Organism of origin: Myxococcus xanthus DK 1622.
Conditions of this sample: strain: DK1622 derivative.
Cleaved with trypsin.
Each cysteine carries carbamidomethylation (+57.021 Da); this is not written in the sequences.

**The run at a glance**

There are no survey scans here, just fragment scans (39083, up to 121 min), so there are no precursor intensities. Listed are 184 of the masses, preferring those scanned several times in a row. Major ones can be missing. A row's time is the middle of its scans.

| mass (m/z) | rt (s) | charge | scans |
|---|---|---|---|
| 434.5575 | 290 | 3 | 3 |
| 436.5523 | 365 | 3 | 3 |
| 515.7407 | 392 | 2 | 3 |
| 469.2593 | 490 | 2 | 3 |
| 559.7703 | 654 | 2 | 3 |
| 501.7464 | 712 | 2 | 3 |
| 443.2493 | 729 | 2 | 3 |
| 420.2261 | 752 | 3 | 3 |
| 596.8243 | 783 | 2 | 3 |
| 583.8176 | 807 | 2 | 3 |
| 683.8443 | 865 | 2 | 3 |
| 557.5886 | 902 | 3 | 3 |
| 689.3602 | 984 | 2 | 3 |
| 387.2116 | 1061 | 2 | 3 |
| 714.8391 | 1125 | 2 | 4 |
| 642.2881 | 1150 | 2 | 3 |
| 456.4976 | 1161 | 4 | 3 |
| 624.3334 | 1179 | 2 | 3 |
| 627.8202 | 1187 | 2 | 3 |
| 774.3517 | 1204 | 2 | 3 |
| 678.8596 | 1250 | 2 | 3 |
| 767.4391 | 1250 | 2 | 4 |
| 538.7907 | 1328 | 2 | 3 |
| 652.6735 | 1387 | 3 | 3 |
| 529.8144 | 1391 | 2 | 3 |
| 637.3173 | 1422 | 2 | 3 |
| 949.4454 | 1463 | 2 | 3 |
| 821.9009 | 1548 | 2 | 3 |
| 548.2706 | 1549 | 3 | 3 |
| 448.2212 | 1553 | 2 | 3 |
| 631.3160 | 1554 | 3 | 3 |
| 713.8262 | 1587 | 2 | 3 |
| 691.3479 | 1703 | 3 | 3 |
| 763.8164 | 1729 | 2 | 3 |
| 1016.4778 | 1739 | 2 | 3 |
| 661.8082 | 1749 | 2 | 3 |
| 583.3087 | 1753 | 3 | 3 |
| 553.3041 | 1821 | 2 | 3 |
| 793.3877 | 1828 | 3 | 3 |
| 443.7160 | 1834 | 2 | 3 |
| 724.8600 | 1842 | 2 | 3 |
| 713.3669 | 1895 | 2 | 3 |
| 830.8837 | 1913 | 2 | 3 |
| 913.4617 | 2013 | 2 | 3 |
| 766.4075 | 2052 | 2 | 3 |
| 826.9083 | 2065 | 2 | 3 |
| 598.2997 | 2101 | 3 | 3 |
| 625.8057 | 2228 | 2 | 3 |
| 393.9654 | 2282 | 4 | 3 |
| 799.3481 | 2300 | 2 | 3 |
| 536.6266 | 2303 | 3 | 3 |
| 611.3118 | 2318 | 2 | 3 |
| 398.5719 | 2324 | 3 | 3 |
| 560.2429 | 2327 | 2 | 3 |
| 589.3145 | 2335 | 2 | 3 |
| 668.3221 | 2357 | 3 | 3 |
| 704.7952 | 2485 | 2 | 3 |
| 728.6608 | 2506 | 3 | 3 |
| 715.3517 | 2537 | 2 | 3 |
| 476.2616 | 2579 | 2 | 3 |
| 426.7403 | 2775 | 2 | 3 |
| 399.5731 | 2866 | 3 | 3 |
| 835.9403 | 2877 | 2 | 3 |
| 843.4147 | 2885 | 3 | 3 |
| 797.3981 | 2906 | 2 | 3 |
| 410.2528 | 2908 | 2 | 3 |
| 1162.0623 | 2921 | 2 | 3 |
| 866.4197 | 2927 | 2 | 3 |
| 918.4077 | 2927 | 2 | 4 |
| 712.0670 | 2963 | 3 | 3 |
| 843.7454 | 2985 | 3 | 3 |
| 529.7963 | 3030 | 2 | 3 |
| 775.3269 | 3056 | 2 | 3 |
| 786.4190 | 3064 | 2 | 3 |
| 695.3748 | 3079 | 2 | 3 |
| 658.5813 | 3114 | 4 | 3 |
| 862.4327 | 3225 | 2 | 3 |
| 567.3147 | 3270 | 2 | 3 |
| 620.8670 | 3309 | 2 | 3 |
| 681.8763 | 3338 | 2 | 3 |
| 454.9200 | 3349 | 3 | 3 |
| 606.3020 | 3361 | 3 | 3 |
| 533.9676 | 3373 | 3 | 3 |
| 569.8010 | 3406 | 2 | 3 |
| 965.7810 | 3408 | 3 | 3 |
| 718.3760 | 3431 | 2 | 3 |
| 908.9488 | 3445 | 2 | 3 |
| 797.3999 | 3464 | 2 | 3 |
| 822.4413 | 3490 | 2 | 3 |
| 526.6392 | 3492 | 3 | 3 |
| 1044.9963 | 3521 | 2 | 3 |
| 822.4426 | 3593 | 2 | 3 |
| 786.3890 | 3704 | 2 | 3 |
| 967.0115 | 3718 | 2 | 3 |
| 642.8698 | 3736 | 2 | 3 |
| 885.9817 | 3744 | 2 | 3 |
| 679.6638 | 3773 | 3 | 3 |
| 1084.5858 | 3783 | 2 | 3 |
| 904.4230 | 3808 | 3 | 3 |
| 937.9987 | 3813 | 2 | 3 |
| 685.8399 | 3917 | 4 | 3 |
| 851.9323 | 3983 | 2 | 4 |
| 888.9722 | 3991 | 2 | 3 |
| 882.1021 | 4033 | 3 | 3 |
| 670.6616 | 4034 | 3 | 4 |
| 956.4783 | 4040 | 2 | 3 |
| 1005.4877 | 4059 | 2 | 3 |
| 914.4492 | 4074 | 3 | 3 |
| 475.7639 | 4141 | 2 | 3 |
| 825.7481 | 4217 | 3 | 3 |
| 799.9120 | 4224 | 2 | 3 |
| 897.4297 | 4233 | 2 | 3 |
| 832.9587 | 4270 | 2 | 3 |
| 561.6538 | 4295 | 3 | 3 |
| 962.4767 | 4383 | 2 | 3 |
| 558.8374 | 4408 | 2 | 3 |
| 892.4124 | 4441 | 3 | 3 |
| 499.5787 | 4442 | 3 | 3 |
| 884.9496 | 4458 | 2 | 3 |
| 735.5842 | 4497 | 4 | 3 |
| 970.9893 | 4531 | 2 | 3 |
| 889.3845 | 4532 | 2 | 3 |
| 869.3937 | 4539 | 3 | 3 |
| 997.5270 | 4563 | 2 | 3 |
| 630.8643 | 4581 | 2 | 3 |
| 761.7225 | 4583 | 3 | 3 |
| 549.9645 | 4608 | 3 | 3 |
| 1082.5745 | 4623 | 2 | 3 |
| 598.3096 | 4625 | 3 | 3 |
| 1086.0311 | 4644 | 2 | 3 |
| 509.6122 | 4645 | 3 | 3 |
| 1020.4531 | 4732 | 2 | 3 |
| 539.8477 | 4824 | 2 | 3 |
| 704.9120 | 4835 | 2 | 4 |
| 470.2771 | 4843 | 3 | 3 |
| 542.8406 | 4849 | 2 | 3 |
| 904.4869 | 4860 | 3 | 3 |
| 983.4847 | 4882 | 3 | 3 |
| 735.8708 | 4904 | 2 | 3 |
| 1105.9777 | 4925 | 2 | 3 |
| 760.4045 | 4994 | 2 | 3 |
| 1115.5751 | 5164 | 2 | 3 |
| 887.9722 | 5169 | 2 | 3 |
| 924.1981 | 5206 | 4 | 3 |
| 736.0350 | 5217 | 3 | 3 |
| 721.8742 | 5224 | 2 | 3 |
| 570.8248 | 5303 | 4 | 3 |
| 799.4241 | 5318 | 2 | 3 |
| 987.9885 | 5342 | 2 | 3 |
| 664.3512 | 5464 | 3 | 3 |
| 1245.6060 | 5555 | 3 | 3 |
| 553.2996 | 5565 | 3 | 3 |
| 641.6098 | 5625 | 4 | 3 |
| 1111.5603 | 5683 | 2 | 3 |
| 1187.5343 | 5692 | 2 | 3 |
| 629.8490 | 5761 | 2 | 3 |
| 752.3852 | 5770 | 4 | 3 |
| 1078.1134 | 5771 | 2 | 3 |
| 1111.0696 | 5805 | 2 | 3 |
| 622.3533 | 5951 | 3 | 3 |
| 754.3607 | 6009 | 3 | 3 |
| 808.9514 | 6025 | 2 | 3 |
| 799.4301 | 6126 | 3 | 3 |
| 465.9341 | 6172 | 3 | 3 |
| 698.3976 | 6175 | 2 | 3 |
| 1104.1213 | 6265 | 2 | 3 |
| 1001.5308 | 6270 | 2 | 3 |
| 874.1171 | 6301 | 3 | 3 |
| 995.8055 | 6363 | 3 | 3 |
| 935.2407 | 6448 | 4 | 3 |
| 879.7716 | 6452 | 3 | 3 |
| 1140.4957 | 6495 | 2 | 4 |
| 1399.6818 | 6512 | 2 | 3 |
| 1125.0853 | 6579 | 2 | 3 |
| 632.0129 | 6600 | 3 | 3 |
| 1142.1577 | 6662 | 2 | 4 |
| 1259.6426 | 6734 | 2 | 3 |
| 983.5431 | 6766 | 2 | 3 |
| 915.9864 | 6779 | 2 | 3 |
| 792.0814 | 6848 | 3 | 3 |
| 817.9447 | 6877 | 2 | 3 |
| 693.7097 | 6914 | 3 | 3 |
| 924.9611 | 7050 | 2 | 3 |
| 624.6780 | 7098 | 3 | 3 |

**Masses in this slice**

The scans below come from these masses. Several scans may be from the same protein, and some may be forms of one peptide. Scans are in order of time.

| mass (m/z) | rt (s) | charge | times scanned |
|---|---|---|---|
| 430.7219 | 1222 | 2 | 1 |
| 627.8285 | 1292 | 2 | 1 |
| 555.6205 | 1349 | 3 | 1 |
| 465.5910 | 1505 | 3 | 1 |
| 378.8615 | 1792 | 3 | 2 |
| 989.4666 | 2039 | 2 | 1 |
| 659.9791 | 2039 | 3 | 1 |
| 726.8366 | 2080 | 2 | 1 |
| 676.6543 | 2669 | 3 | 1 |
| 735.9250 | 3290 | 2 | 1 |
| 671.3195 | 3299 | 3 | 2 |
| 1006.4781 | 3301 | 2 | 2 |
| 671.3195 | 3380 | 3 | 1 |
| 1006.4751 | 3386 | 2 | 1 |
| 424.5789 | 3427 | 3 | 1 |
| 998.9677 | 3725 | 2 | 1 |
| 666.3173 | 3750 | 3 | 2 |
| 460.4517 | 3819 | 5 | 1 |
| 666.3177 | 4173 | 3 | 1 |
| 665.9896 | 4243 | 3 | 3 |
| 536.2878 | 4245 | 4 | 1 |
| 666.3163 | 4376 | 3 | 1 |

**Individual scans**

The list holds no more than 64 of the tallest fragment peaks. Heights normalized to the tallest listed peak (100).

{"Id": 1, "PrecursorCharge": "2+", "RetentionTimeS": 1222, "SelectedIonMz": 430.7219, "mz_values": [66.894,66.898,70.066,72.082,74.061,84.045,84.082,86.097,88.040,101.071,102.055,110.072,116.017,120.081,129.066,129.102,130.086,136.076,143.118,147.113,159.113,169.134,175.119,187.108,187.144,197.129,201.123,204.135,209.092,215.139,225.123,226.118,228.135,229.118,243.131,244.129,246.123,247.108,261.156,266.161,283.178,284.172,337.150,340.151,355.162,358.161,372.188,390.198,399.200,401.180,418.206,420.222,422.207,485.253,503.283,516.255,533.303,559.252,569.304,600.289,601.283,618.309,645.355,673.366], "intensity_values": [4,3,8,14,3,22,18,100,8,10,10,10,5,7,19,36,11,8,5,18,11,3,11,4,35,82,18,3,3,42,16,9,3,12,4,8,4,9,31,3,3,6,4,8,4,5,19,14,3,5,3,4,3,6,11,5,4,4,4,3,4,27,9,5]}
ID: EIDLENK (0.99)
From: Chaperonin GroEL 1 (groEL1, Q1D3Y5)
Ions assigned:
86.097	immonium L/I
215.139	a2
129.102	y1-H2O
261.156	y2
618.309	y5
84.045	immonium E-H2O
372.188	y3-H2O
147.113	y1
201.123	internal ID-CO
84.082	immonium K-NH3
225.123	b2-H2O
390.198	y3
229.118	internal ID
503.283	y4
130.086	y1-NH3
102.055	a1
244.129	y2-NH3
88.040	immonium D
340.151	b3-H2O
358.161	b3
243.131	b2
601.283	y5-NH3
600.289	b5
422.207	precursor-NH3^2

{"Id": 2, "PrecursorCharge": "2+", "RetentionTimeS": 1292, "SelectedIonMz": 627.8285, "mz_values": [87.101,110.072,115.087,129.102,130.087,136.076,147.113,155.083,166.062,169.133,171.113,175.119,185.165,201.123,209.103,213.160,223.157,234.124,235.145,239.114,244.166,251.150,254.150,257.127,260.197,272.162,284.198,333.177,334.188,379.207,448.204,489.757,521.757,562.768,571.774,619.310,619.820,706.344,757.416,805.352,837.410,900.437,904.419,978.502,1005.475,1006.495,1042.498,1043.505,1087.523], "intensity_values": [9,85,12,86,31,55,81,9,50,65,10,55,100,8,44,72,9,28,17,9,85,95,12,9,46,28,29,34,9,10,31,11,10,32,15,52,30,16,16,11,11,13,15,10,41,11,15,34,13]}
ID: LVAAGHSPM[Oxidation]DLK (0.99)
From: Chaperonin GroEL 1 (groEL1, Q1D3Y5)
Ions assigned:
185.165	a2
129.102	y1-H2O
110.072	immonium H
147.113	y1
213.160	b2
619.310	y5
260.197	y2
562.768	y11-NH3^2
130.087	y1-NH3
284.198	b3
706.344	y6
1042.498	y10
900.437	y8
489.757	y10-CH4SO^2
978.502	y10-CH4SO
521.757	y10^2

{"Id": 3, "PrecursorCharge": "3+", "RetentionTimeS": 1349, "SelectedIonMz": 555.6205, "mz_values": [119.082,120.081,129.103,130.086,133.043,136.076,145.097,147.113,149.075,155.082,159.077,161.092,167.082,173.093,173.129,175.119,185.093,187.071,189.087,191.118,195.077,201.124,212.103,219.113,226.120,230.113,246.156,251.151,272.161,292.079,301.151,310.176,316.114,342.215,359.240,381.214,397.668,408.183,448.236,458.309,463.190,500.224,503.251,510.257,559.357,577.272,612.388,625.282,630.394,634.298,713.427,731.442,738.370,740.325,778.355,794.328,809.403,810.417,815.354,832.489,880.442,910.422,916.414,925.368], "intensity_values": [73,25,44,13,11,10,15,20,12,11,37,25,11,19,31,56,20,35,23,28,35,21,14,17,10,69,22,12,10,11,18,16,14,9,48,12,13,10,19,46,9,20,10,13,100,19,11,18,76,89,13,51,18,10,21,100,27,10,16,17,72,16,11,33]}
ID: TSDKAGDGTTTATVLAR (0.99)
From: Chaperonin GroEL 1 (groEL1, Q1D3Y5)
Ions assigned:
559.357	y5
630.394	y6
175.119	y1
731.442	y7
359.240	y3
458.309	y4
161.092	a2
189.087	b2
246.156	y2
832.489	y8
815.354	b9-H2O
713.427	y7-H2O
612.388	y6-H2O
408.183	b9-H2O^2
272.161	internal ATV
503.251	b5
342.215	y3-NH3
Likely co-fragmented peptide: TQAAIDEAYK/2 at m/z 555.28, with y1 147.113, b2 230.113, b3 301.151, y2 310.176, y3 381.214, y4 510.257, y5 625.282, y6 738.370, y7 809.403, y8 880.442

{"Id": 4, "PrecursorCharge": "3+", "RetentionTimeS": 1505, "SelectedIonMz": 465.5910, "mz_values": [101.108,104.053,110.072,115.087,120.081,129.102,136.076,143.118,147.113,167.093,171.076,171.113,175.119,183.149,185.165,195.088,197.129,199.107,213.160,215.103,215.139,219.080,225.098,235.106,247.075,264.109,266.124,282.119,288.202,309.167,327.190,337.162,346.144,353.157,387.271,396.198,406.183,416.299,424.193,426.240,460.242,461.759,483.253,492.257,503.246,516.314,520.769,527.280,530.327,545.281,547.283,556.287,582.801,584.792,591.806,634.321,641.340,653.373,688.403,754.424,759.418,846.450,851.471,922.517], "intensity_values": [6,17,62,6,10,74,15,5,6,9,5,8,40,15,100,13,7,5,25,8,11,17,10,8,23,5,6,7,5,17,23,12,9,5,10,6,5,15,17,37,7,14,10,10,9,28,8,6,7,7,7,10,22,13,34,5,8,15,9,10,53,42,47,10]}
Against scan 2, the neutral mass is about 140.11 Da heavier. Shared peaks include that scan's b2. Shifted by that mass, divided by the ion's charge: scan 2's y5 to 759.418 (y6 here), y6 to 846.450 (y7 here), y10^2 to 591.806 (y11^2 here).
ID: LVAAGHSPMDLKR (0.99)
From: Chaperonin GroEL 1 (groEL1, Q1D3Y5)
Ions assigned:
185.165	a2
110.072	immonium H
759.418	y6
846.450	y7
175.119	y1
591.806	y11^2
213.160	b2
247.075	internal MD
582.801	y11-H2O^2
104.053	immonium M
219.080	internal MD-CO
416.299	y3
195.088	internal GH
337.162	internal AAGH
556.287	y10^2
492.257	y8^2
225.098	internal HS
483.253	y8-H2O^2
167.093	internal GH-CO
641.340	y12^2
520.769	y9^2
171.113	internal VA
282.119	internal GHS
547.283	y10-H2O^2
101.108	immonium K
266.124	internal AGH
264.109	internal GHS-H2O
353.157	internal AGHS
143.118	internal VA-CO

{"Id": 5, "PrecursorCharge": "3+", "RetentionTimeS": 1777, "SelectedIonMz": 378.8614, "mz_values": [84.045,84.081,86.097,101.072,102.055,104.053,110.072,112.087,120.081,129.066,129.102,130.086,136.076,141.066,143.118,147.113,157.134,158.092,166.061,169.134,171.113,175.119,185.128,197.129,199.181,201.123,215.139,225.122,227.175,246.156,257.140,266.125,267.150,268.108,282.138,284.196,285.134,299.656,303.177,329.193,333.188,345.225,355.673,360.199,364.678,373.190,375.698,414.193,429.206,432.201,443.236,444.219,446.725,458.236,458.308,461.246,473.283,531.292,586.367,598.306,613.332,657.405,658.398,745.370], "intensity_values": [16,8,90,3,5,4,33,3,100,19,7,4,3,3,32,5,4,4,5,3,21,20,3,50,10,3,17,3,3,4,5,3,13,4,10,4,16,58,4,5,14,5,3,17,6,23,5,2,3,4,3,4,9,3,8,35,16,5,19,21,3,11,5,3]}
ID: EIFFHQSAR (0.99)
From: Chaperonin GroEL 1 (groEL1, Q1D3Y5)
Ions assigned:
120.081	immonium F
86.097	immonium L/I
299.656	y5^2
461.246	y4
110.072	immonium H
373.190	y6^2
598.306	y5
175.119	y1
215.139	a2
84.045	immonium E-H2O
285.134	internal FH
333.188	y3
446.725	y7^2
364.678	y6-NH3^2
102.055	a1
257.140	internal FH-CO
444.219	y4-NH3
432.201	internal FFH
246.156	y2
158.092	y1-NH3
101.072	immonium Q
443.236	y4-H2O
266.125	internal HQ
112.087	immonium R-NH3
745.370	y6
225.122	b2-H2O

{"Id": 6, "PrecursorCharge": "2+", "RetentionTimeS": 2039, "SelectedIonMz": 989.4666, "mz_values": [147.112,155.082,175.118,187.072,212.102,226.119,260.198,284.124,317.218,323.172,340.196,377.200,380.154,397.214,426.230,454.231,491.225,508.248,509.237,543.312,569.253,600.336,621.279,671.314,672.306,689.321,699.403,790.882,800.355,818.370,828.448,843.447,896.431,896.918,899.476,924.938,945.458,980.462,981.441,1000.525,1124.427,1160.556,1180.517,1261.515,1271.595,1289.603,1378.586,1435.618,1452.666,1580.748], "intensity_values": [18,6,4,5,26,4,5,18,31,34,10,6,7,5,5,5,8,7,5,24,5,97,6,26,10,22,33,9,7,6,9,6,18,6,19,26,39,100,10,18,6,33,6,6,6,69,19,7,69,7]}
ID: EGPNKYECTAEVGPEGIK (0.99)
From: DUF2914 domain-containing protein (MXAN_0703, Q1DEF2)
Ions assigned:
980.462	precursor-H2O^2
600.336	y6
1452.666	y13
1289.603	y12
699.403	y7
1160.556	y11
317.218	y3
671.314	b6-H2O
924.938	y17^2
212.102	internal PN
543.312	y5
689.321	b6
899.476	y9
1378.586	b12
284.124	b3
1000.525	y10
147.112	y1
896.431	y16^2
340.196	internal PNK
672.306	b6-NH3
790.882	y14^2
828.448	y8
1435.618	b13
508.248	b5-H2O
1580.748	y14
800.355	b7-H2O
380.154	b4-H2O
1261.515	b11-H2O
1271.595	y12-H2O
155.082	internal GP
818.370	b7
187.072	b2
260.198	y2
509.237	b5-NH3

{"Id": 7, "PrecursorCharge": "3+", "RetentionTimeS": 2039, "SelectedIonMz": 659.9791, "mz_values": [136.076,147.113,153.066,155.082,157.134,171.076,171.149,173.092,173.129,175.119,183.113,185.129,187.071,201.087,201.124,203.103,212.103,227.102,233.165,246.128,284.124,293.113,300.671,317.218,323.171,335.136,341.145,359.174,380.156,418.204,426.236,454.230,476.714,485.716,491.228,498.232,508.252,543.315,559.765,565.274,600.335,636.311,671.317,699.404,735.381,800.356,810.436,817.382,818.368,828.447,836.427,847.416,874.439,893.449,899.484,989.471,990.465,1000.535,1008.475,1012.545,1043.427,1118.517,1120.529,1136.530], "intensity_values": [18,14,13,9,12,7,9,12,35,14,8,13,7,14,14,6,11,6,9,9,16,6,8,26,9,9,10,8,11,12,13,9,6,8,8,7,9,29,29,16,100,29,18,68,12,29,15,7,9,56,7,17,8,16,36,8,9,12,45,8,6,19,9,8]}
Same neutral mass as scan 6, in a different charge state and at about the same time. Recurring here: scan 6's y1, y3, y5, y6, y7, y8, y9 and y10.
ID: EGPNKYECTAEVGPEGIK (0.99)
From: DUF2914 domain-containing protein (MXAN_0703, Q1DEF2)
Ions assigned:
600.335	y6
699.404	y7
828.447	y8
899.484	y9
543.315	y5
800.356	b7-H2O
317.218	y3
671.317	b6-H2O
136.076	immonium Y
284.124	b3
810.436	y8-H2O
201.087	internal AE
147.113	y1
1000.535	y10
173.092	internal TA
380.156	b4-H2O
212.103	internal PN
341.145	internal GPEG
508.252	b5-H2O
818.368	b7
155.082	internal GP
989.471	precursor^2
300.671	y6^2
187.071	b2
227.102	internal PE
293.113	internal YE

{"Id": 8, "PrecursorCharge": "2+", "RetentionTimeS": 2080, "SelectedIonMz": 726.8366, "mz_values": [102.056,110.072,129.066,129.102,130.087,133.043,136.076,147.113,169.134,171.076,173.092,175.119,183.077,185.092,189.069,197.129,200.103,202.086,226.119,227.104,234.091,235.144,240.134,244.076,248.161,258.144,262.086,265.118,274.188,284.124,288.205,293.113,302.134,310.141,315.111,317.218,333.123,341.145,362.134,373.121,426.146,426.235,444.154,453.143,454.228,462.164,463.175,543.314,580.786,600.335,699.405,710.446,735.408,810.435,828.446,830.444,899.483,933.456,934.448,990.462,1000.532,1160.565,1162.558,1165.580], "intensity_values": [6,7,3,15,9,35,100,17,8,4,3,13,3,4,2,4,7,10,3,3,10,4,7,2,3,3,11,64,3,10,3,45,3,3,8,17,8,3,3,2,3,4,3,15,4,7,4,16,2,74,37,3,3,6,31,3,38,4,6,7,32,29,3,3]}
Compared with scan 7, the neutral mass is about 525.26 Da lighter. Shared peaks include scan 7's y1, y3, y5, y6, y7, y8, y9 and y10. Shifted by that mass: scan 7's b7 to 293.113 (b2 here).
ID: YECTAEVGPEGIK (0.99)
From: DUF2914 domain-containing protein (MXAN_0703, Q1DEF2)
Ions assigned:
136.076	immonium Y
600.335	y6
265.118	a2
293.113	b2
899.483	y9
699.405	y7
133.043	immonium C(cam)
1000.532	y10
828.446	y8
1160.565	y11
147.113	y1
317.218	y3
543.314	y5
129.102	y1-H2O
453.143	b3
262.086	internal CT
284.124	internal GPE
234.091	internal CT-CO
130.087	y1-NH3
333.123	internal CTA
315.111	internal CTA-H2O
462.164	internal ECTA
102.056	immonium E
810.435	y8-H2O
341.145	internal GPEG
302.134	internal TAE
227.104	internal PE
173.092	internal TA
580.786	y11^2
244.076	internal CT-H2O

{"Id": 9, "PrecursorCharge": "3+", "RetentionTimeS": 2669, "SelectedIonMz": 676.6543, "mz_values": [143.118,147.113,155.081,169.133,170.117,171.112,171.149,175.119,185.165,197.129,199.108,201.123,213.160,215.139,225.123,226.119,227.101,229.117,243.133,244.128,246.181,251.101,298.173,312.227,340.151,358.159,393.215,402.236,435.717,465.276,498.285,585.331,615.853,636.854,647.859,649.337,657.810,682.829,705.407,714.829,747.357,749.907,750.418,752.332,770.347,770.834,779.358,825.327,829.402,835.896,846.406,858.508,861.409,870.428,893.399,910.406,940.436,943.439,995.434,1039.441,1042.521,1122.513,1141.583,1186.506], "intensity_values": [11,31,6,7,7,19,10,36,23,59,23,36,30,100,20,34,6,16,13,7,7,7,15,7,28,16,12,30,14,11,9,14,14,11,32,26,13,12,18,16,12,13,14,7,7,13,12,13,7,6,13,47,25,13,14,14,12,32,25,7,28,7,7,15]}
Compared with scan 1, this peptide measures about 1167.51 Da heavier. The peaks in common include that scan's b2, b3 and y1.
ID: EIDLENKFENM[Oxidation]GAQM[Oxidation]VK (0.99)
From: Chaperonin GroEL 1 (groEL1, Q1D3Y5)
Ions assigned:
215.139	a2
147.113	y1
340.151	b3-H2O
649.337	y6
861.409	y15-CH4SO^2
225.123	b2-H2O
358.159	b3
714.829	y12^2
1186.506	y10
585.331	y6-CH4SO
893.399	y15^2
910.406	y8
846.406	y8-CH4SO
657.810	y11^2
770.834	y13-NH3^2
243.133	b2
779.358	y13^2
393.215	y3
747.357	y13-CH4SO^2
682.829	y12-CH4SO^2
1122.513	y10-CH4SO
1039.441	y9
246.181	y2
770.347	y13-H2O^2
835.896	y14^2

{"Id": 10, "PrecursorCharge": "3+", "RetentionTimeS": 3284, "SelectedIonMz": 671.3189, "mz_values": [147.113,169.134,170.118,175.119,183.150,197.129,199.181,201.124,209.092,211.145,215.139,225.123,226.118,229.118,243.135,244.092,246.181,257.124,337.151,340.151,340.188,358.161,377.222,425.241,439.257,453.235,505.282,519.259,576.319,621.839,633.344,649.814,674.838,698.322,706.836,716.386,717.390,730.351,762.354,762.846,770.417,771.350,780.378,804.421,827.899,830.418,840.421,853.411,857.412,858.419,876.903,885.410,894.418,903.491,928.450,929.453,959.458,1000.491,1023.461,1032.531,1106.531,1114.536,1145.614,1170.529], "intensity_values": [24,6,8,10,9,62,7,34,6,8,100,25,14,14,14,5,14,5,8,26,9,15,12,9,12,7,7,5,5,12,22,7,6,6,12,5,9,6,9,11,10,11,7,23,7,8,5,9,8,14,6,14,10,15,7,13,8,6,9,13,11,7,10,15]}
Compared with scan 9, this peptide measures about 16.01 Da lighter. Shared peaks include that scan's b2, b3, y1 and y2. Moved by the same mass, divided by the ion's charge: that scan's y6 to 633.344, y8 to 894.418, y11^2 to 649.814, y12^2 to 706.836, y13^2 to 771.350.
ID: EIDLENKFENM[Oxidation]GAQMVK (0.99)
From: Chaperonin GroEL 1 (groEL1, Q1D3Y5)
Ions assigned:
215.139	a2
201.124	internal ID-CO
340.151	b3-H2O
225.123	b2-H2O
147.113	y1
633.344	y6
1170.529	y10
358.161	b3
229.118	internal ID
246.181	y2
885.410	y15^2
243.135	b2
706.836	y12^2
377.222	y3
771.350	y13^2
762.846	y13-NH3^2
1106.531	y10-CH4SO
894.418	y8
1023.461	y9
762.354	y13-H2O^2
853.411	y15-CH4SO^2
959.458	y9-CH4SO
830.418	y8-CH4SO
649.814	y11^2
505.282	y4
453.235	b4-H2O
780.378	y7
827.899	y14^2
698.322	y12-NH3^2
876.903	y15-NH3^2
674.838	y12-CH4SO^2
257.124	internal GAQ
519.259	internal ENKF
244.092	internal EN
576.319	y5

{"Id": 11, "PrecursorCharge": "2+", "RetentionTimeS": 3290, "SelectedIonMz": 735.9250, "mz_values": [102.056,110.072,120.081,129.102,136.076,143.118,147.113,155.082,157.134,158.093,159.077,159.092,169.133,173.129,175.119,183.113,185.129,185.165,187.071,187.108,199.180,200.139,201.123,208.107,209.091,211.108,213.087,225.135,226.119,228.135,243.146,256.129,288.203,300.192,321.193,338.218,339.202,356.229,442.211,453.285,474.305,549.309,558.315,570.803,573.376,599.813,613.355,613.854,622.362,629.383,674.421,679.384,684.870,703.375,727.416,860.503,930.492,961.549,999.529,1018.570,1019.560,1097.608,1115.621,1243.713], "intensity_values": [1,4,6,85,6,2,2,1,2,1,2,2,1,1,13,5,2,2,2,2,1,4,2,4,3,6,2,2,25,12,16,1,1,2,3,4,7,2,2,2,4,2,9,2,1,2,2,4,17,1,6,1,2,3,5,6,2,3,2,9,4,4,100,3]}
ID: LNKPGTWTVSVLR (0.99)
From: DUF2914 domain-containing protein (MXAN_0703, Q1DEF2)
Ions assigned:
1115.621	y10
622.362	y11^2
243.146	internal NK
175.119	y1
228.135	b2
1018.570	y9
558.315	y10^2
339.202	b3-NH3
860.503	y7
674.421	y6
211.108	b2-NH3
727.416	precursor-NH3^2
183.113	internal TV-H2O
1097.608	y10-H2O
200.139	a2
474.305	y4
613.854	y11-NH3^2
338.218	b3-H2O
1243.713	y11
961.549	y8
187.108	internal VS
300.192	internal SVL
613.355	y11-H2O^2
356.229	b3
442.211	internal PGTW
549.309	y10-H2O^2
159.077	internal GT
159.092	immonium W
201.123	internal TV
453.285	b4
288.203	y2
573.376	y5
173.129	internal TV-CO
256.129	internal PGT
155.082	internal PG
158.093	y1-NH3
679.384	y12^2

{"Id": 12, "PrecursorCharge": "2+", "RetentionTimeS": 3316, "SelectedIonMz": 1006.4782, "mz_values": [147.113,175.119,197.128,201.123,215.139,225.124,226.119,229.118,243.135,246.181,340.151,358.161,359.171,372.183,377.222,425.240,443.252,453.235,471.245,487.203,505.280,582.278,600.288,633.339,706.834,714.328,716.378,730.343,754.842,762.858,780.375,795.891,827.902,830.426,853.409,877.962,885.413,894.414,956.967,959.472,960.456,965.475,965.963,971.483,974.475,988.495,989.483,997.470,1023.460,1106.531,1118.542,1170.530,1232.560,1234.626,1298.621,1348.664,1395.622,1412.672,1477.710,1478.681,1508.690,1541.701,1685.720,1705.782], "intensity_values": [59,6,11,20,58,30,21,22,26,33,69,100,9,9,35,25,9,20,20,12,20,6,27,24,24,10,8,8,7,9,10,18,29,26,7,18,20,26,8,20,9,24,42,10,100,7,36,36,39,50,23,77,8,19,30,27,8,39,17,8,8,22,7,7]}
Same neutral mass as scan 10, in a different charge state. Recurring here: that scan's y6, y7, y8, y9, y10, y12^2, y14^2 and y15^2.
ID: EIDLENKFENM[Oxidation]GAQMVK (0.99)
From: Chaperonin GroEL 1 (groEL1, Q1D3Y5)
Ions assigned:
358.161	b3
974.475	precursor-CH4SO^2
1170.530	y10
340.151	b3-H2O
147.113	y1
215.139	a2
1106.531	y10-CH4SO
1412.672	y12
1023.460	y9
997.470	precursor-H2O^2
377.222	y3
246.181	y2
225.124	b2-H2O
1298.621	y11
827.902	y14^2
1348.664	y12-CH4SO
600.288	b5
243.135	b2
894.414	y8
633.339	y6
706.834	y12^2
1118.542	b9
229.118	internal ID
1541.701	y13
453.235	b4-H2O
505.280	y4
471.245	b4
885.413	y15^2
201.123	internal ID-CO
1234.626	y11-CH4SO
1477.710	y13-CH4SO
971.483	b8-H2O
714.328	b6
780.375	y7
443.252	a4
716.378	y7-CH4SO
853.409	y15-CH4SO^2
582.278	b5-H2O

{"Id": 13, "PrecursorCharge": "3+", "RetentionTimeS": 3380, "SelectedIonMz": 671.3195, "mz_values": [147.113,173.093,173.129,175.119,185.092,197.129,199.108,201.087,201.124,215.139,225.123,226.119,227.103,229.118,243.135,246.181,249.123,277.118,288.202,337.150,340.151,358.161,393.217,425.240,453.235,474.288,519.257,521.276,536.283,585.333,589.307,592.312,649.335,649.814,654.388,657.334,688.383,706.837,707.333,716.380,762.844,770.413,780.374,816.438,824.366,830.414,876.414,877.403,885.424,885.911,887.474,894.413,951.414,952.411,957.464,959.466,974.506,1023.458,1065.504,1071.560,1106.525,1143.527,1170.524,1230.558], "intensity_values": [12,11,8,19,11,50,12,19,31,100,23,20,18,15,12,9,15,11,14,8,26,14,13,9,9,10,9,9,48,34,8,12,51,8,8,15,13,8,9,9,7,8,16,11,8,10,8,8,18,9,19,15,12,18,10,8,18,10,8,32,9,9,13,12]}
Same precursor as scan 10, but 2 min later. A modification may sit on another residue here, which would move the fragments between the two sites. The peaks in common include scan 10's y1, y2, y7, y8, y9, y10, y11^2 and y12^2.
ID: EIDLENKFENMGAQM[Oxidation]VK (0.99)
From: Chaperonin GroEL 1 (groEL1, Q1D3Y5)
Ions assigned:
215.139	a2
649.335	y6
585.333	y6-CH4SO
340.151	b3-H2O
225.123	b2-H2O
780.374	y7
894.413	y8
358.161	b3
1170.524	y10
393.217	y3
147.113	y1
243.135	b2
592.312	y5
830.414	y8-CH4SO
1023.458	y9
1106.525	y10-CH4SO
707.333	y12^2+i
521.276	y4
246.181	y2
453.235	b4-H2O
519.257	internal ENKF
716.380	y7-CH4SO
706.837	y12^2
649.814	y11^2
959.466	y9-CH4SO
876.414	y15-H2O^2
762.844	y13-NH3^2

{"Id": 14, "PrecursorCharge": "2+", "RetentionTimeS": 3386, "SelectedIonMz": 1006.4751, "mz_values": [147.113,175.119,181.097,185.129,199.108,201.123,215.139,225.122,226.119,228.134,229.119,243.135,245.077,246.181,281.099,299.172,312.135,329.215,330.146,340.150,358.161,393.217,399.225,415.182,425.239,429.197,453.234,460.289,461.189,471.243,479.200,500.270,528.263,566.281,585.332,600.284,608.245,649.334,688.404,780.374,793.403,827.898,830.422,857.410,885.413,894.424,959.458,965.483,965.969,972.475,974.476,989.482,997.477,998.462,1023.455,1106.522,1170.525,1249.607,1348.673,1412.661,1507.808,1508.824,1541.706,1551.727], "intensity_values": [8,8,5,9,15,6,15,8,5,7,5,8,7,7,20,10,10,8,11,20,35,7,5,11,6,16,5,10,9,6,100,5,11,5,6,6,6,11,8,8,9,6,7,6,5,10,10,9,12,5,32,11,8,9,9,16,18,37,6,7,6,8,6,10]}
Same neutral mass as scan 10, at another charge, but 2 min later. A modification may sit on another residue here, which would move the fragments between the two sites. The peaks in common include scan 10's y1, y2, y7, y8, y9, y10, y14^2 and y15^2.
ID: EIDLENKFENMGAQM[Oxidation]VK (0.99)
From: Chaperonin GroEL 1 (groEL1, Q1D3Y5)
Ions assigned:
358.161	b3
974.476	precursor-CH4SO^2
340.150	b3-H2O
1170.525	y10
1106.522	y10-CH4SO
215.139	a2
649.334	y6
989.482	b8
894.424	y8
959.458	y9-CH4SO
1023.455	y9
243.135	b2
780.374	y7
147.113	y1
225.122	b2-H2O
997.477	precursor-H2O^2
830.422	y8-CH4SO
393.217	y3
1412.661	y12
246.181	y2
1348.673	y12-CH4SO
1541.706	y13
471.243	b4
827.898	y14^2
585.332	y6-CH4SO
600.284	b5
453.234	b4-H2O
972.475	b8-NH3
885.413	y15^2
Likely co-fragmented peptide: INAYSNTPFPDTSTELSR/2 at m/z 1006.98, with y1 175.119, b2 228.134, b3 299.172, y7 793.403, y11 1249.607, y14 1551.727

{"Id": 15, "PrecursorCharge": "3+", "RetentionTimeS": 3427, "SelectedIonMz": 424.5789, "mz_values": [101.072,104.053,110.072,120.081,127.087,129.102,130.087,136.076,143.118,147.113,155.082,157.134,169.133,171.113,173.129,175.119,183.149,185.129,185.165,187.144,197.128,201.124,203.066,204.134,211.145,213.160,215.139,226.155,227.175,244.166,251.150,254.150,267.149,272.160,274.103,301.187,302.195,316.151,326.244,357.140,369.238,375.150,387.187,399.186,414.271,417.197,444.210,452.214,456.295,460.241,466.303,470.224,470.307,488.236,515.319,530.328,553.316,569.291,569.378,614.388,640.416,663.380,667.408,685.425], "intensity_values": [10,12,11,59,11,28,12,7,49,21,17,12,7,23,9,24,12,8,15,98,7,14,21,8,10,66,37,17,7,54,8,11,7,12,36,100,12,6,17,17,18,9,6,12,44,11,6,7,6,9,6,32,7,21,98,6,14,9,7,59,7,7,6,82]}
ID: TLSDAVAVTLGPK (0.99)
From: Chaperonin GroEL 1 (groEL1, Q1D3Y5)
Ions assigned:
301.187	y3
187.144	a2
515.319	y5
685.425	y7
614.388	y6
244.166	y2
143.118	internal AV-CO
414.271	y4
215.139	b2
274.103	internal SDA
470.224	b5-H2O
129.102	y1-H2O
171.113	internal AV
203.066	internal SD
147.113	y1
488.236	b5
155.082	internal GP
226.155	y2-H2O
201.124	internal LS
272.160	internal AVT
399.186	b4-H2O
130.087	y1-NH3
127.087	internal GP-CO
417.197	b4
254.150	internal AVT-H2O
173.129	internal LS-CO
569.291	b6-H2O
460.241	a5
197.128	b2-H2O
667.408	y7-H2O
316.151	internal LSD
387.187	internal LSDA

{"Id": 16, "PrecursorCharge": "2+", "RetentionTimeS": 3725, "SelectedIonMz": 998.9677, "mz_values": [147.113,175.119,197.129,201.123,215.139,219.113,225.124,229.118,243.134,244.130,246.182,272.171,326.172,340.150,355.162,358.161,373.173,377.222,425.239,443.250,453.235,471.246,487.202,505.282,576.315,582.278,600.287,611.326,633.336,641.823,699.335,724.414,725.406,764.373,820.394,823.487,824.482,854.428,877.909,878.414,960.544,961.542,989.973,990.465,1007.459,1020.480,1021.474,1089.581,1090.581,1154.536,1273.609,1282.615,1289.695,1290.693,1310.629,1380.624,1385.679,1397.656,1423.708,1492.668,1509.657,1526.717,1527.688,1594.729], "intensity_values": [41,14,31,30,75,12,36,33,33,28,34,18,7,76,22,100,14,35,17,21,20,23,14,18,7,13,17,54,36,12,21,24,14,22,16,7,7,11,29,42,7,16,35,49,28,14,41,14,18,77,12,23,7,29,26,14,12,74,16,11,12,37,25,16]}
Relative to scan 10, the neutral mass is about 15.01 Da lighter. Shared peaks include that scan's b2, b3, y1, y2, y3, y4, y5 and y6. Moved by the same mass, divided by the ion's charge: that scan's y12^2 to 699.335, y14^2 to 820.394, y15^2 to 877.909.
ID: EIDLEN[Deamidated]KFENMGAQMVK (0.99)
From: Chaperonin GroEL 1 (groEL1, Q1D3Y5)
Ions assigned:
358.161	b3
1154.536	y10
340.150	b3-H2O
215.139	a2
1397.656	y12
990.465	b8
878.414	y8
147.113	y1
1526.717	y13
225.124	b2-H2O
633.336	y6
989.973	precursor-H2O^2
377.222	y3
246.182	y2
243.134	b2
229.118	internal ID
201.123	internal ID-CO
877.909	y15^2
244.130	internal N[Deamidated]K
1007.459	y9
471.246	b4
1282.615	y11
355.162	internal EN[Deamidated]K-H2O
764.373	y7
443.250	a4
699.335	y12^2
453.235	b4-H2O
505.282	y4
600.287	b5
820.394	y14^2
373.173	internal EN[Deamidated]K
1380.624	y12-NH3
582.278	b5-H2O
641.823	y11^2
1509.657	y13-NH3
1492.668	b13
576.315	y5

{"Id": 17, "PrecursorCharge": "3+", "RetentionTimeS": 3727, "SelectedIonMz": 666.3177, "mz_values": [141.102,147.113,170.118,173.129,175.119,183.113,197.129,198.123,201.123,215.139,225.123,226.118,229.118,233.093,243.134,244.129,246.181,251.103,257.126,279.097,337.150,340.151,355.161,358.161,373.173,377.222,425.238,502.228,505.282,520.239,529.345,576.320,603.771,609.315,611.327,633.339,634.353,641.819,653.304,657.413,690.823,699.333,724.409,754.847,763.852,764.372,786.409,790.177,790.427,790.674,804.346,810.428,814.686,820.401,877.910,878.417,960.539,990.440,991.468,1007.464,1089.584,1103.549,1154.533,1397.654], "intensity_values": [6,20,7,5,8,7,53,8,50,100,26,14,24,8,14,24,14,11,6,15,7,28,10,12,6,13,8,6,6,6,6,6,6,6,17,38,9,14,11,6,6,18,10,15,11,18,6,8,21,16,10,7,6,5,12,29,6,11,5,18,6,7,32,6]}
Same neutral mass as scan 16, at another charge and at about the same time. Recurring here: scan 16's y8, y9, y10, y11^2, y12, y12^2, y14^2 and y15^2.
ID: EIDLEN[Deamidated]KFENMGAQMVK (0.99)
From: Chaperonin GroEL 1 (groEL1, Q1D3Y5)
Ions assigned:
215.139	a2
201.123	internal ID-CO
633.339	y6
1154.533	y10
878.417	y8
340.151	b3-H2O
225.123	b2-H2O
244.129	internal N[Deamidated]K
229.118	internal ID
147.113	y1
1007.464	y9
764.372	y7
699.333	y12^2
754.847	y13-H2O^2
641.819	y11^2
246.181	y2
243.134	b2
377.222	y3
877.910	y15^2
358.161	b3
763.852	y13^2
990.440	y9-NH3
355.161	internal EN[Deamidated]K-H2O
690.823	y12-NH3^2
576.320	y5
505.282	y4
520.239	internal EN[Deamidated]KF
257.126	internal GAQ
1397.654	y12
373.173	internal EN[Deamidated]K
820.401	y14^2

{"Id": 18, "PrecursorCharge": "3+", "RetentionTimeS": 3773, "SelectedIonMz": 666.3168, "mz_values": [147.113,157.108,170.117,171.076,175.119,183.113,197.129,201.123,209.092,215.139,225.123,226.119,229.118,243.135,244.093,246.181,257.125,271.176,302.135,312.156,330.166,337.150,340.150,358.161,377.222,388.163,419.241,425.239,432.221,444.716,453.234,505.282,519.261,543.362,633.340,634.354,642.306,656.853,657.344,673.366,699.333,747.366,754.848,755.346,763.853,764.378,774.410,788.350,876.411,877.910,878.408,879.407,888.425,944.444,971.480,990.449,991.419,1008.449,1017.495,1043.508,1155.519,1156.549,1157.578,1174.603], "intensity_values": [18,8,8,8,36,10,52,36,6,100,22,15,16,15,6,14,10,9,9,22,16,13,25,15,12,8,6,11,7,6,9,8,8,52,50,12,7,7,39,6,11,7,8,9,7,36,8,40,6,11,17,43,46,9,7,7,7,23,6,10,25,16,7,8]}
The same precursor as scan 17. A modification may sit on another residue here, which would move the fragments between the two sites. Recurring here: scan 17's y2, y3, y4, y6, y7, y12^2, y13^2 and y15^2.
ID: EIDLENKFEN[Deamidated]MGAQMVK (0.99)
From: Chaperonin GroEL 1 (groEL1, Q1D3Y5)
Ions assigned:
215.139	a2
633.340	y6
879.407	y8
201.123	internal ID-CO
764.378	y7
1155.519	y10
340.150	b3-H2O
1008.449	y9
225.123	b2-H2O
147.113	y1
878.408	y15^2+i
229.118	internal ID
330.166	a3
358.161	b3
243.135	b2
246.181	y2
377.222	y3
699.333	y12^2
877.910	y15^2
257.125	internal GAQ
755.346	y13-NH3^2
453.234	b4-H2O
505.282	y4
388.163	internal MGAQ
754.848	y13-H2O^2
991.419	y9-NH3
642.306	y11^2
971.480	b8-H2O
763.853	y13^2
244.093	internal EN

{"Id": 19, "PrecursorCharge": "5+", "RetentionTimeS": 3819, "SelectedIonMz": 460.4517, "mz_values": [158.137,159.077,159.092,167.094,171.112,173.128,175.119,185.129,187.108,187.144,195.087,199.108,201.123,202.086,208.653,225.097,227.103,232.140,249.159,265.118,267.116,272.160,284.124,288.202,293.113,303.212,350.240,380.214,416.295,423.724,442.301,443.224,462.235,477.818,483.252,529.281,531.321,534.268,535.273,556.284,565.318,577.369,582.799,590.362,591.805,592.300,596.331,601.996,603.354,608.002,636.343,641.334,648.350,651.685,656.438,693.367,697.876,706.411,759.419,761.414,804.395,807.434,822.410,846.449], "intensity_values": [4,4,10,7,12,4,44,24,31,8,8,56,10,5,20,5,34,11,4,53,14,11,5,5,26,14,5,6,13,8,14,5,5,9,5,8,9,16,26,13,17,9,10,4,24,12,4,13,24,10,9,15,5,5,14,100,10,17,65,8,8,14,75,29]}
Against scan 4, the neutral mass is about 903.47 Da heavier. Recurring here: scan 4's y1, y3, y6, y7, y10^2, y11^2 and y12^2.
ID: AIYEEGLKLVAAGHSPMDLKR (0.99)
From: Chaperonin GroEL 1 (groEL1, Q1D3Y5)
Ions assigned:
759.419	y6
175.119	y1
846.449	y7
185.129	b2
591.805	y11^2
208.653	y3^2
641.334	y12^2
303.212	y2
416.295	y3
556.284	y10^2
697.876	y13^2
608.002	y17^3
582.799	y11-H2O^2
531.321	y4
423.724	y7^2
761.414	b15-H2O^2
380.214	y6^2
483.252	y8-H2O^2

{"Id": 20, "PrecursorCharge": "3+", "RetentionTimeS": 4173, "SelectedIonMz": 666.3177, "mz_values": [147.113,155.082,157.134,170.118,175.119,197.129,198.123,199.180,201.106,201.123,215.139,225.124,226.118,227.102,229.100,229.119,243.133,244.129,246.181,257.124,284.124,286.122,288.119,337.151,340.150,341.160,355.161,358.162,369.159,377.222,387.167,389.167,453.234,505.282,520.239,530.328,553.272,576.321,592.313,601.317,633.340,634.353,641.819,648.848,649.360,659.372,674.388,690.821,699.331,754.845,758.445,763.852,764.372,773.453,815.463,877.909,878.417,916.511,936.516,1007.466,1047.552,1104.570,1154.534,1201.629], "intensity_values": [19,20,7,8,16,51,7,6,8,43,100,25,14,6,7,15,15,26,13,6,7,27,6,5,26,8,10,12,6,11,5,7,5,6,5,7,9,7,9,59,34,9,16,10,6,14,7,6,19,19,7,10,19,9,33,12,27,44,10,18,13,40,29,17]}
Same precursor as scan 17, but 7 min later. Shared peaks include scan 17's y6, y8, y9, y10, y11^2, y12^2, y13^2 and y15^2.
ID: EIDLEN[Deamidated]KFENMGAQMVK (0.99)
From: Chaperonin GroEL 1 (groEL1, Q1D3Y5)
Ions assigned:
215.139	a2
201.123	internal ID-CO
633.340	y6
1154.534	y10
878.417	y8
244.129	internal N[Deamidated]K
340.150	b3-H2O
225.124	b2-H2O
699.331	y12^2
754.845	y13-H2O^2
147.113	y1
1007.466	y9
641.819	y11^2
229.119	internal ID
243.133	b2
246.181	y2
877.909	y15^2
358.162	b3
377.222	y3
763.852	y13^2
576.321	y5
690.821	y12-NH3^2
505.282	y4
257.124	internal GAQ
520.239	internal EN[Deamidated]KF
453.234	b4-H2O

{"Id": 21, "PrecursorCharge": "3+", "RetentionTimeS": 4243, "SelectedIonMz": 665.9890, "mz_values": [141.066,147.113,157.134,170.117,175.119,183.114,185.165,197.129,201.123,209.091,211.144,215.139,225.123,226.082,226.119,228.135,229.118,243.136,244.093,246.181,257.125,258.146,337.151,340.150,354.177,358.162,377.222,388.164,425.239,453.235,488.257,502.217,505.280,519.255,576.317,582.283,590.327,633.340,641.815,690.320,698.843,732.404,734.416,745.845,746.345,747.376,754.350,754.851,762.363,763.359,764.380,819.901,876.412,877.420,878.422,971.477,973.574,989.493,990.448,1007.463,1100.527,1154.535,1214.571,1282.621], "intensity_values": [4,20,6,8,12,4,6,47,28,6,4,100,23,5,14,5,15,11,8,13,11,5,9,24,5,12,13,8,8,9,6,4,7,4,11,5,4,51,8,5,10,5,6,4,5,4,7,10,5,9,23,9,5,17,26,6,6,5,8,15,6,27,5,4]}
Relative to scan 16, the neutral mass is about 0.98 Da lighter. Shared peaks include scan 16's y5, y6, y7, y8, y9, y10, y11 and y11^2. Shifted by that mass, divided by the ion's charge: scan 16's b8 to 989.493, y12^2 to 698.843, y14^2 to 819.901, y15^2 to 877.420.
ID: EIDLENKFENMGAQMVK (0.99)
From: Chaperonin GroEL 1 (groEL1, Q1D3Y5)
Ions assigned:
215.139	a2
633.340	y6
201.123	internal ID-CO
1154.535	y10
878.422	y8
340.150	b3-H2O
225.123	b2-H2O
764.380	y7
147.113	y1
877.420	y15^2
229.118	internal ID
1007.463	y9
246.181	y2
377.222	y3
358.162	b3
243.136	b2
257.125	internal GAQ
576.317	y5
754.851	y13-NH3^2
698.843	y12^2
453.235	b4-H2O
819.901	y14^2
763.359	y13^2
388.164	internal MGAQ
244.093	internal EN
990.448	y9-NH3
641.815	y11^2
505.280	y4
754.350	y13-H2O^2
971.477	b8-H2O
1100.527	b9-H2O
488.257	y4-NH3
690.320	y12-NH3^2
989.493	b8
582.283	b5-H2O
1214.571	b10-H2O
226.082	internal EN-H2O
746.345	b13^2
1282.621	y11
519.255	internal ENKF

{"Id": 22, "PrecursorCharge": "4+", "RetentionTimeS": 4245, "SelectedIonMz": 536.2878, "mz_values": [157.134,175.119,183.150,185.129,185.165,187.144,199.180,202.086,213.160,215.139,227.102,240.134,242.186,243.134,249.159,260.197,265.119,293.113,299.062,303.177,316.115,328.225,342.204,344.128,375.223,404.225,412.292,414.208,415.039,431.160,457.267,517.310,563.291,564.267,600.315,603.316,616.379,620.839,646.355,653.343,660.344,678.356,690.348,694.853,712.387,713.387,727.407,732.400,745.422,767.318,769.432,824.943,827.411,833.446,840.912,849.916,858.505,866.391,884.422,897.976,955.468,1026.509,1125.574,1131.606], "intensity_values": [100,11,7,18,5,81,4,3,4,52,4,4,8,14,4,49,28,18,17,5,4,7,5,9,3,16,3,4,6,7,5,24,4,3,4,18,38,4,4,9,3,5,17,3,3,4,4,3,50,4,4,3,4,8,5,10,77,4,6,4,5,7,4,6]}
Against scan 19, the neutral mass is about 156.10 Da lighter. The peaks in common include that scan's b2. Moved by the same mass, divided by the ion's charge: scan 19's y3 to 260.197 (y2 here), y4 to 375.223 (y3 here), y6 to 603.316 (y5 here), y7 to 690.348 (y6 here), y12^2 to 563.291 (y11^2 here).
ID: AIYEEGLKLVAAGHSPMDLK (0.99)
From: Chaperonin GroEL 1 (groEL1, Q1D3Y5)
Ions assigned:
157.134	a2
260.197	y2
185.129	b2
603.316	y5
690.348	y6
344.128	internal PMD
653.343	y18^3
833.446	y16^2
242.186	y2-H2O
431.160	internal SPMD
1026.509	y10
884.422	y8
955.468	y9
897.976	y17^2
1125.574	y11
414.208	y7^2
827.411	y7
316.115	internal EEG
563.291	y11^2
824.943	y16-NH3^2
375.223	y3
412.292	internal GLKL
Likely co-fragmented peptide: TLLEVLTQR/2 at m/z 536.82, with y1 175.119, b2 215.139, y2 303.177, b3 328.225, y3 404.225, b4 457.267, y4 517.310, y5 616.379, y6 745.422, y7 858.505

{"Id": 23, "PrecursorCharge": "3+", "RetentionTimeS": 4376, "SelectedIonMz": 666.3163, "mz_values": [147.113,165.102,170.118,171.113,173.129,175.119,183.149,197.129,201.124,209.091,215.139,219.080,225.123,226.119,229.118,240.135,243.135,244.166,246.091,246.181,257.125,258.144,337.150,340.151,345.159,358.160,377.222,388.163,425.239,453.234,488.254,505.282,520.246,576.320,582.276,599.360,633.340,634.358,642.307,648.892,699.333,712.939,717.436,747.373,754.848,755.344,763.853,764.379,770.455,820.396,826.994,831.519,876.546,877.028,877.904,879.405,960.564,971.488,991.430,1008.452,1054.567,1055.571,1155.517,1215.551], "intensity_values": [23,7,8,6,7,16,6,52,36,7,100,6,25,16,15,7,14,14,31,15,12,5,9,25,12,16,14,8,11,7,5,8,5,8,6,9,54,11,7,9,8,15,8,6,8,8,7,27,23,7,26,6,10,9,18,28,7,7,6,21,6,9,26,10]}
Same precursor as scan 18, but 10 min later. The peaks in common include that scan's y7, y8, y9, y10, y11^2, y12^2, y13^2 and y15^2.
ID: EIDLENKFEN[Deamidated]MGAQMVK (0.99)
From: Chaperonin GroEL 1 (groEL1, Q1D3Y5)
Ions assigned:
215.139	a2
633.340	y6
201.124	internal ID-CO
879.405	y8
764.379	y7
1155.517	y10
340.151	b3-H2O
225.123	b2-H2O
147.113	y1
1008.452	y9
877.904	y15^2
358.160	b3
229.118	internal ID
246.181	y2
377.222	y3
243.135	b2
257.125	internal GAQ
1215.551	b10-H2O
755.344	y13-NH3^2
754.848	y13-H2O^2
576.320	y5
388.163	internal MGAQ
699.333	y12^2
505.282	y4
453.234	b4-H2O
642.307	y11^2
971.488	b8-H2O
763.853	y13^2
820.396	y14^2
582.276	b5-H2O
991.430	y9-NH3
488.254	y4-NH3

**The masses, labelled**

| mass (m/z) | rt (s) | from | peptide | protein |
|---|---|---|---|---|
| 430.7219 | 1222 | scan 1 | EIDLENK | groEL1 |
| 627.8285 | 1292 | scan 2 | LVAAGHSPM[Oxidation]DLK | groEL1 |
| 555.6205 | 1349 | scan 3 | TSDKAGDGTTTATVLAR | groEL1 |
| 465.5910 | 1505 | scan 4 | LVAAGHSPMDLKR | groEL1 |
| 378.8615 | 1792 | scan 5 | EIFFHQSAR | groEL1 |
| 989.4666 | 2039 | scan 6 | EGPNKYECTAEVGPEGIK | DUF2914 domain-containing protein (Q1DEF2) |
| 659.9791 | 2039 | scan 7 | EGPNKYECTAEVGPEGIK | DUF2914 domain-containing protein (Q1DEF2) |
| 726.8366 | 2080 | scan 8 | YECTAEVGPEGIK | DUF2914 domain-containing protein (Q1DEF2) |
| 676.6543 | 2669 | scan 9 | EIDLENKFENM[Oxidation]GAQM[Oxidation]VK | groEL1 |
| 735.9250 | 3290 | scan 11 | LNKPGTWTVSVLR | DUF2914 domain-containing protein (Q1DEF2) |
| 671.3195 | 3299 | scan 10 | EIDLENKFENM[Oxidation]GAQMVK | groEL1 |
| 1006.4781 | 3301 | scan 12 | EIDLENKFENM[Oxidation]GAQMVK | groEL1 |
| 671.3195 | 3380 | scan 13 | EIDLENKFENMGAQM[Oxidation]VK | groEL1 |
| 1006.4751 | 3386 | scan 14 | EIDLENKFENMGAQM[Oxidation]VK | groEL1 |
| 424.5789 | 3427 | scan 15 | TLSDAVAVTLGPK | groEL1 |
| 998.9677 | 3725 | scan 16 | EIDLEN[Deamidated]KFENMGAQMVK | groEL1 |
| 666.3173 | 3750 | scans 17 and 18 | EIDLEN[Deamidated]KFENMGAQMVK | groEL1 |
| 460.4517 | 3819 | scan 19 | AIYEEGLKLVAAGHSPMDLKR | groEL1 |
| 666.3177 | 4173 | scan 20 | EIDLEN[Deamidated]KFENMGAQMVK | groEL1 |
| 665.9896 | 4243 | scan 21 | EIDLENKFENMGAQMVK | groEL1 |
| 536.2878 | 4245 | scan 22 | AIYEEGLKLVAAGHSPMDLK | groEL1 |
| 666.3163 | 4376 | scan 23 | EIDLENKFEN[Deamidated]MGAQMVK | groEL1 |

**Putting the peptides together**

- Scans 1, 2, 3, 4, 5, 9, 10, 12, 13, 14, 15, 16, 17, 18, 19, 20, 21, 22 and 23: 9 peptides of Chaperonin GroEL 1 (groEL1, Q1D3Y5). These scans cover residues 5-13, 22-34, 59-75 and 81-118 of its 547 residues.
- Scans 6, 7, 8 and 11: 3 peptides of DUF2914 domain-containing protein (MXAN_0703, Q1DEF2). These scans cover residues 69-86 and 141-153 of its 166 residues.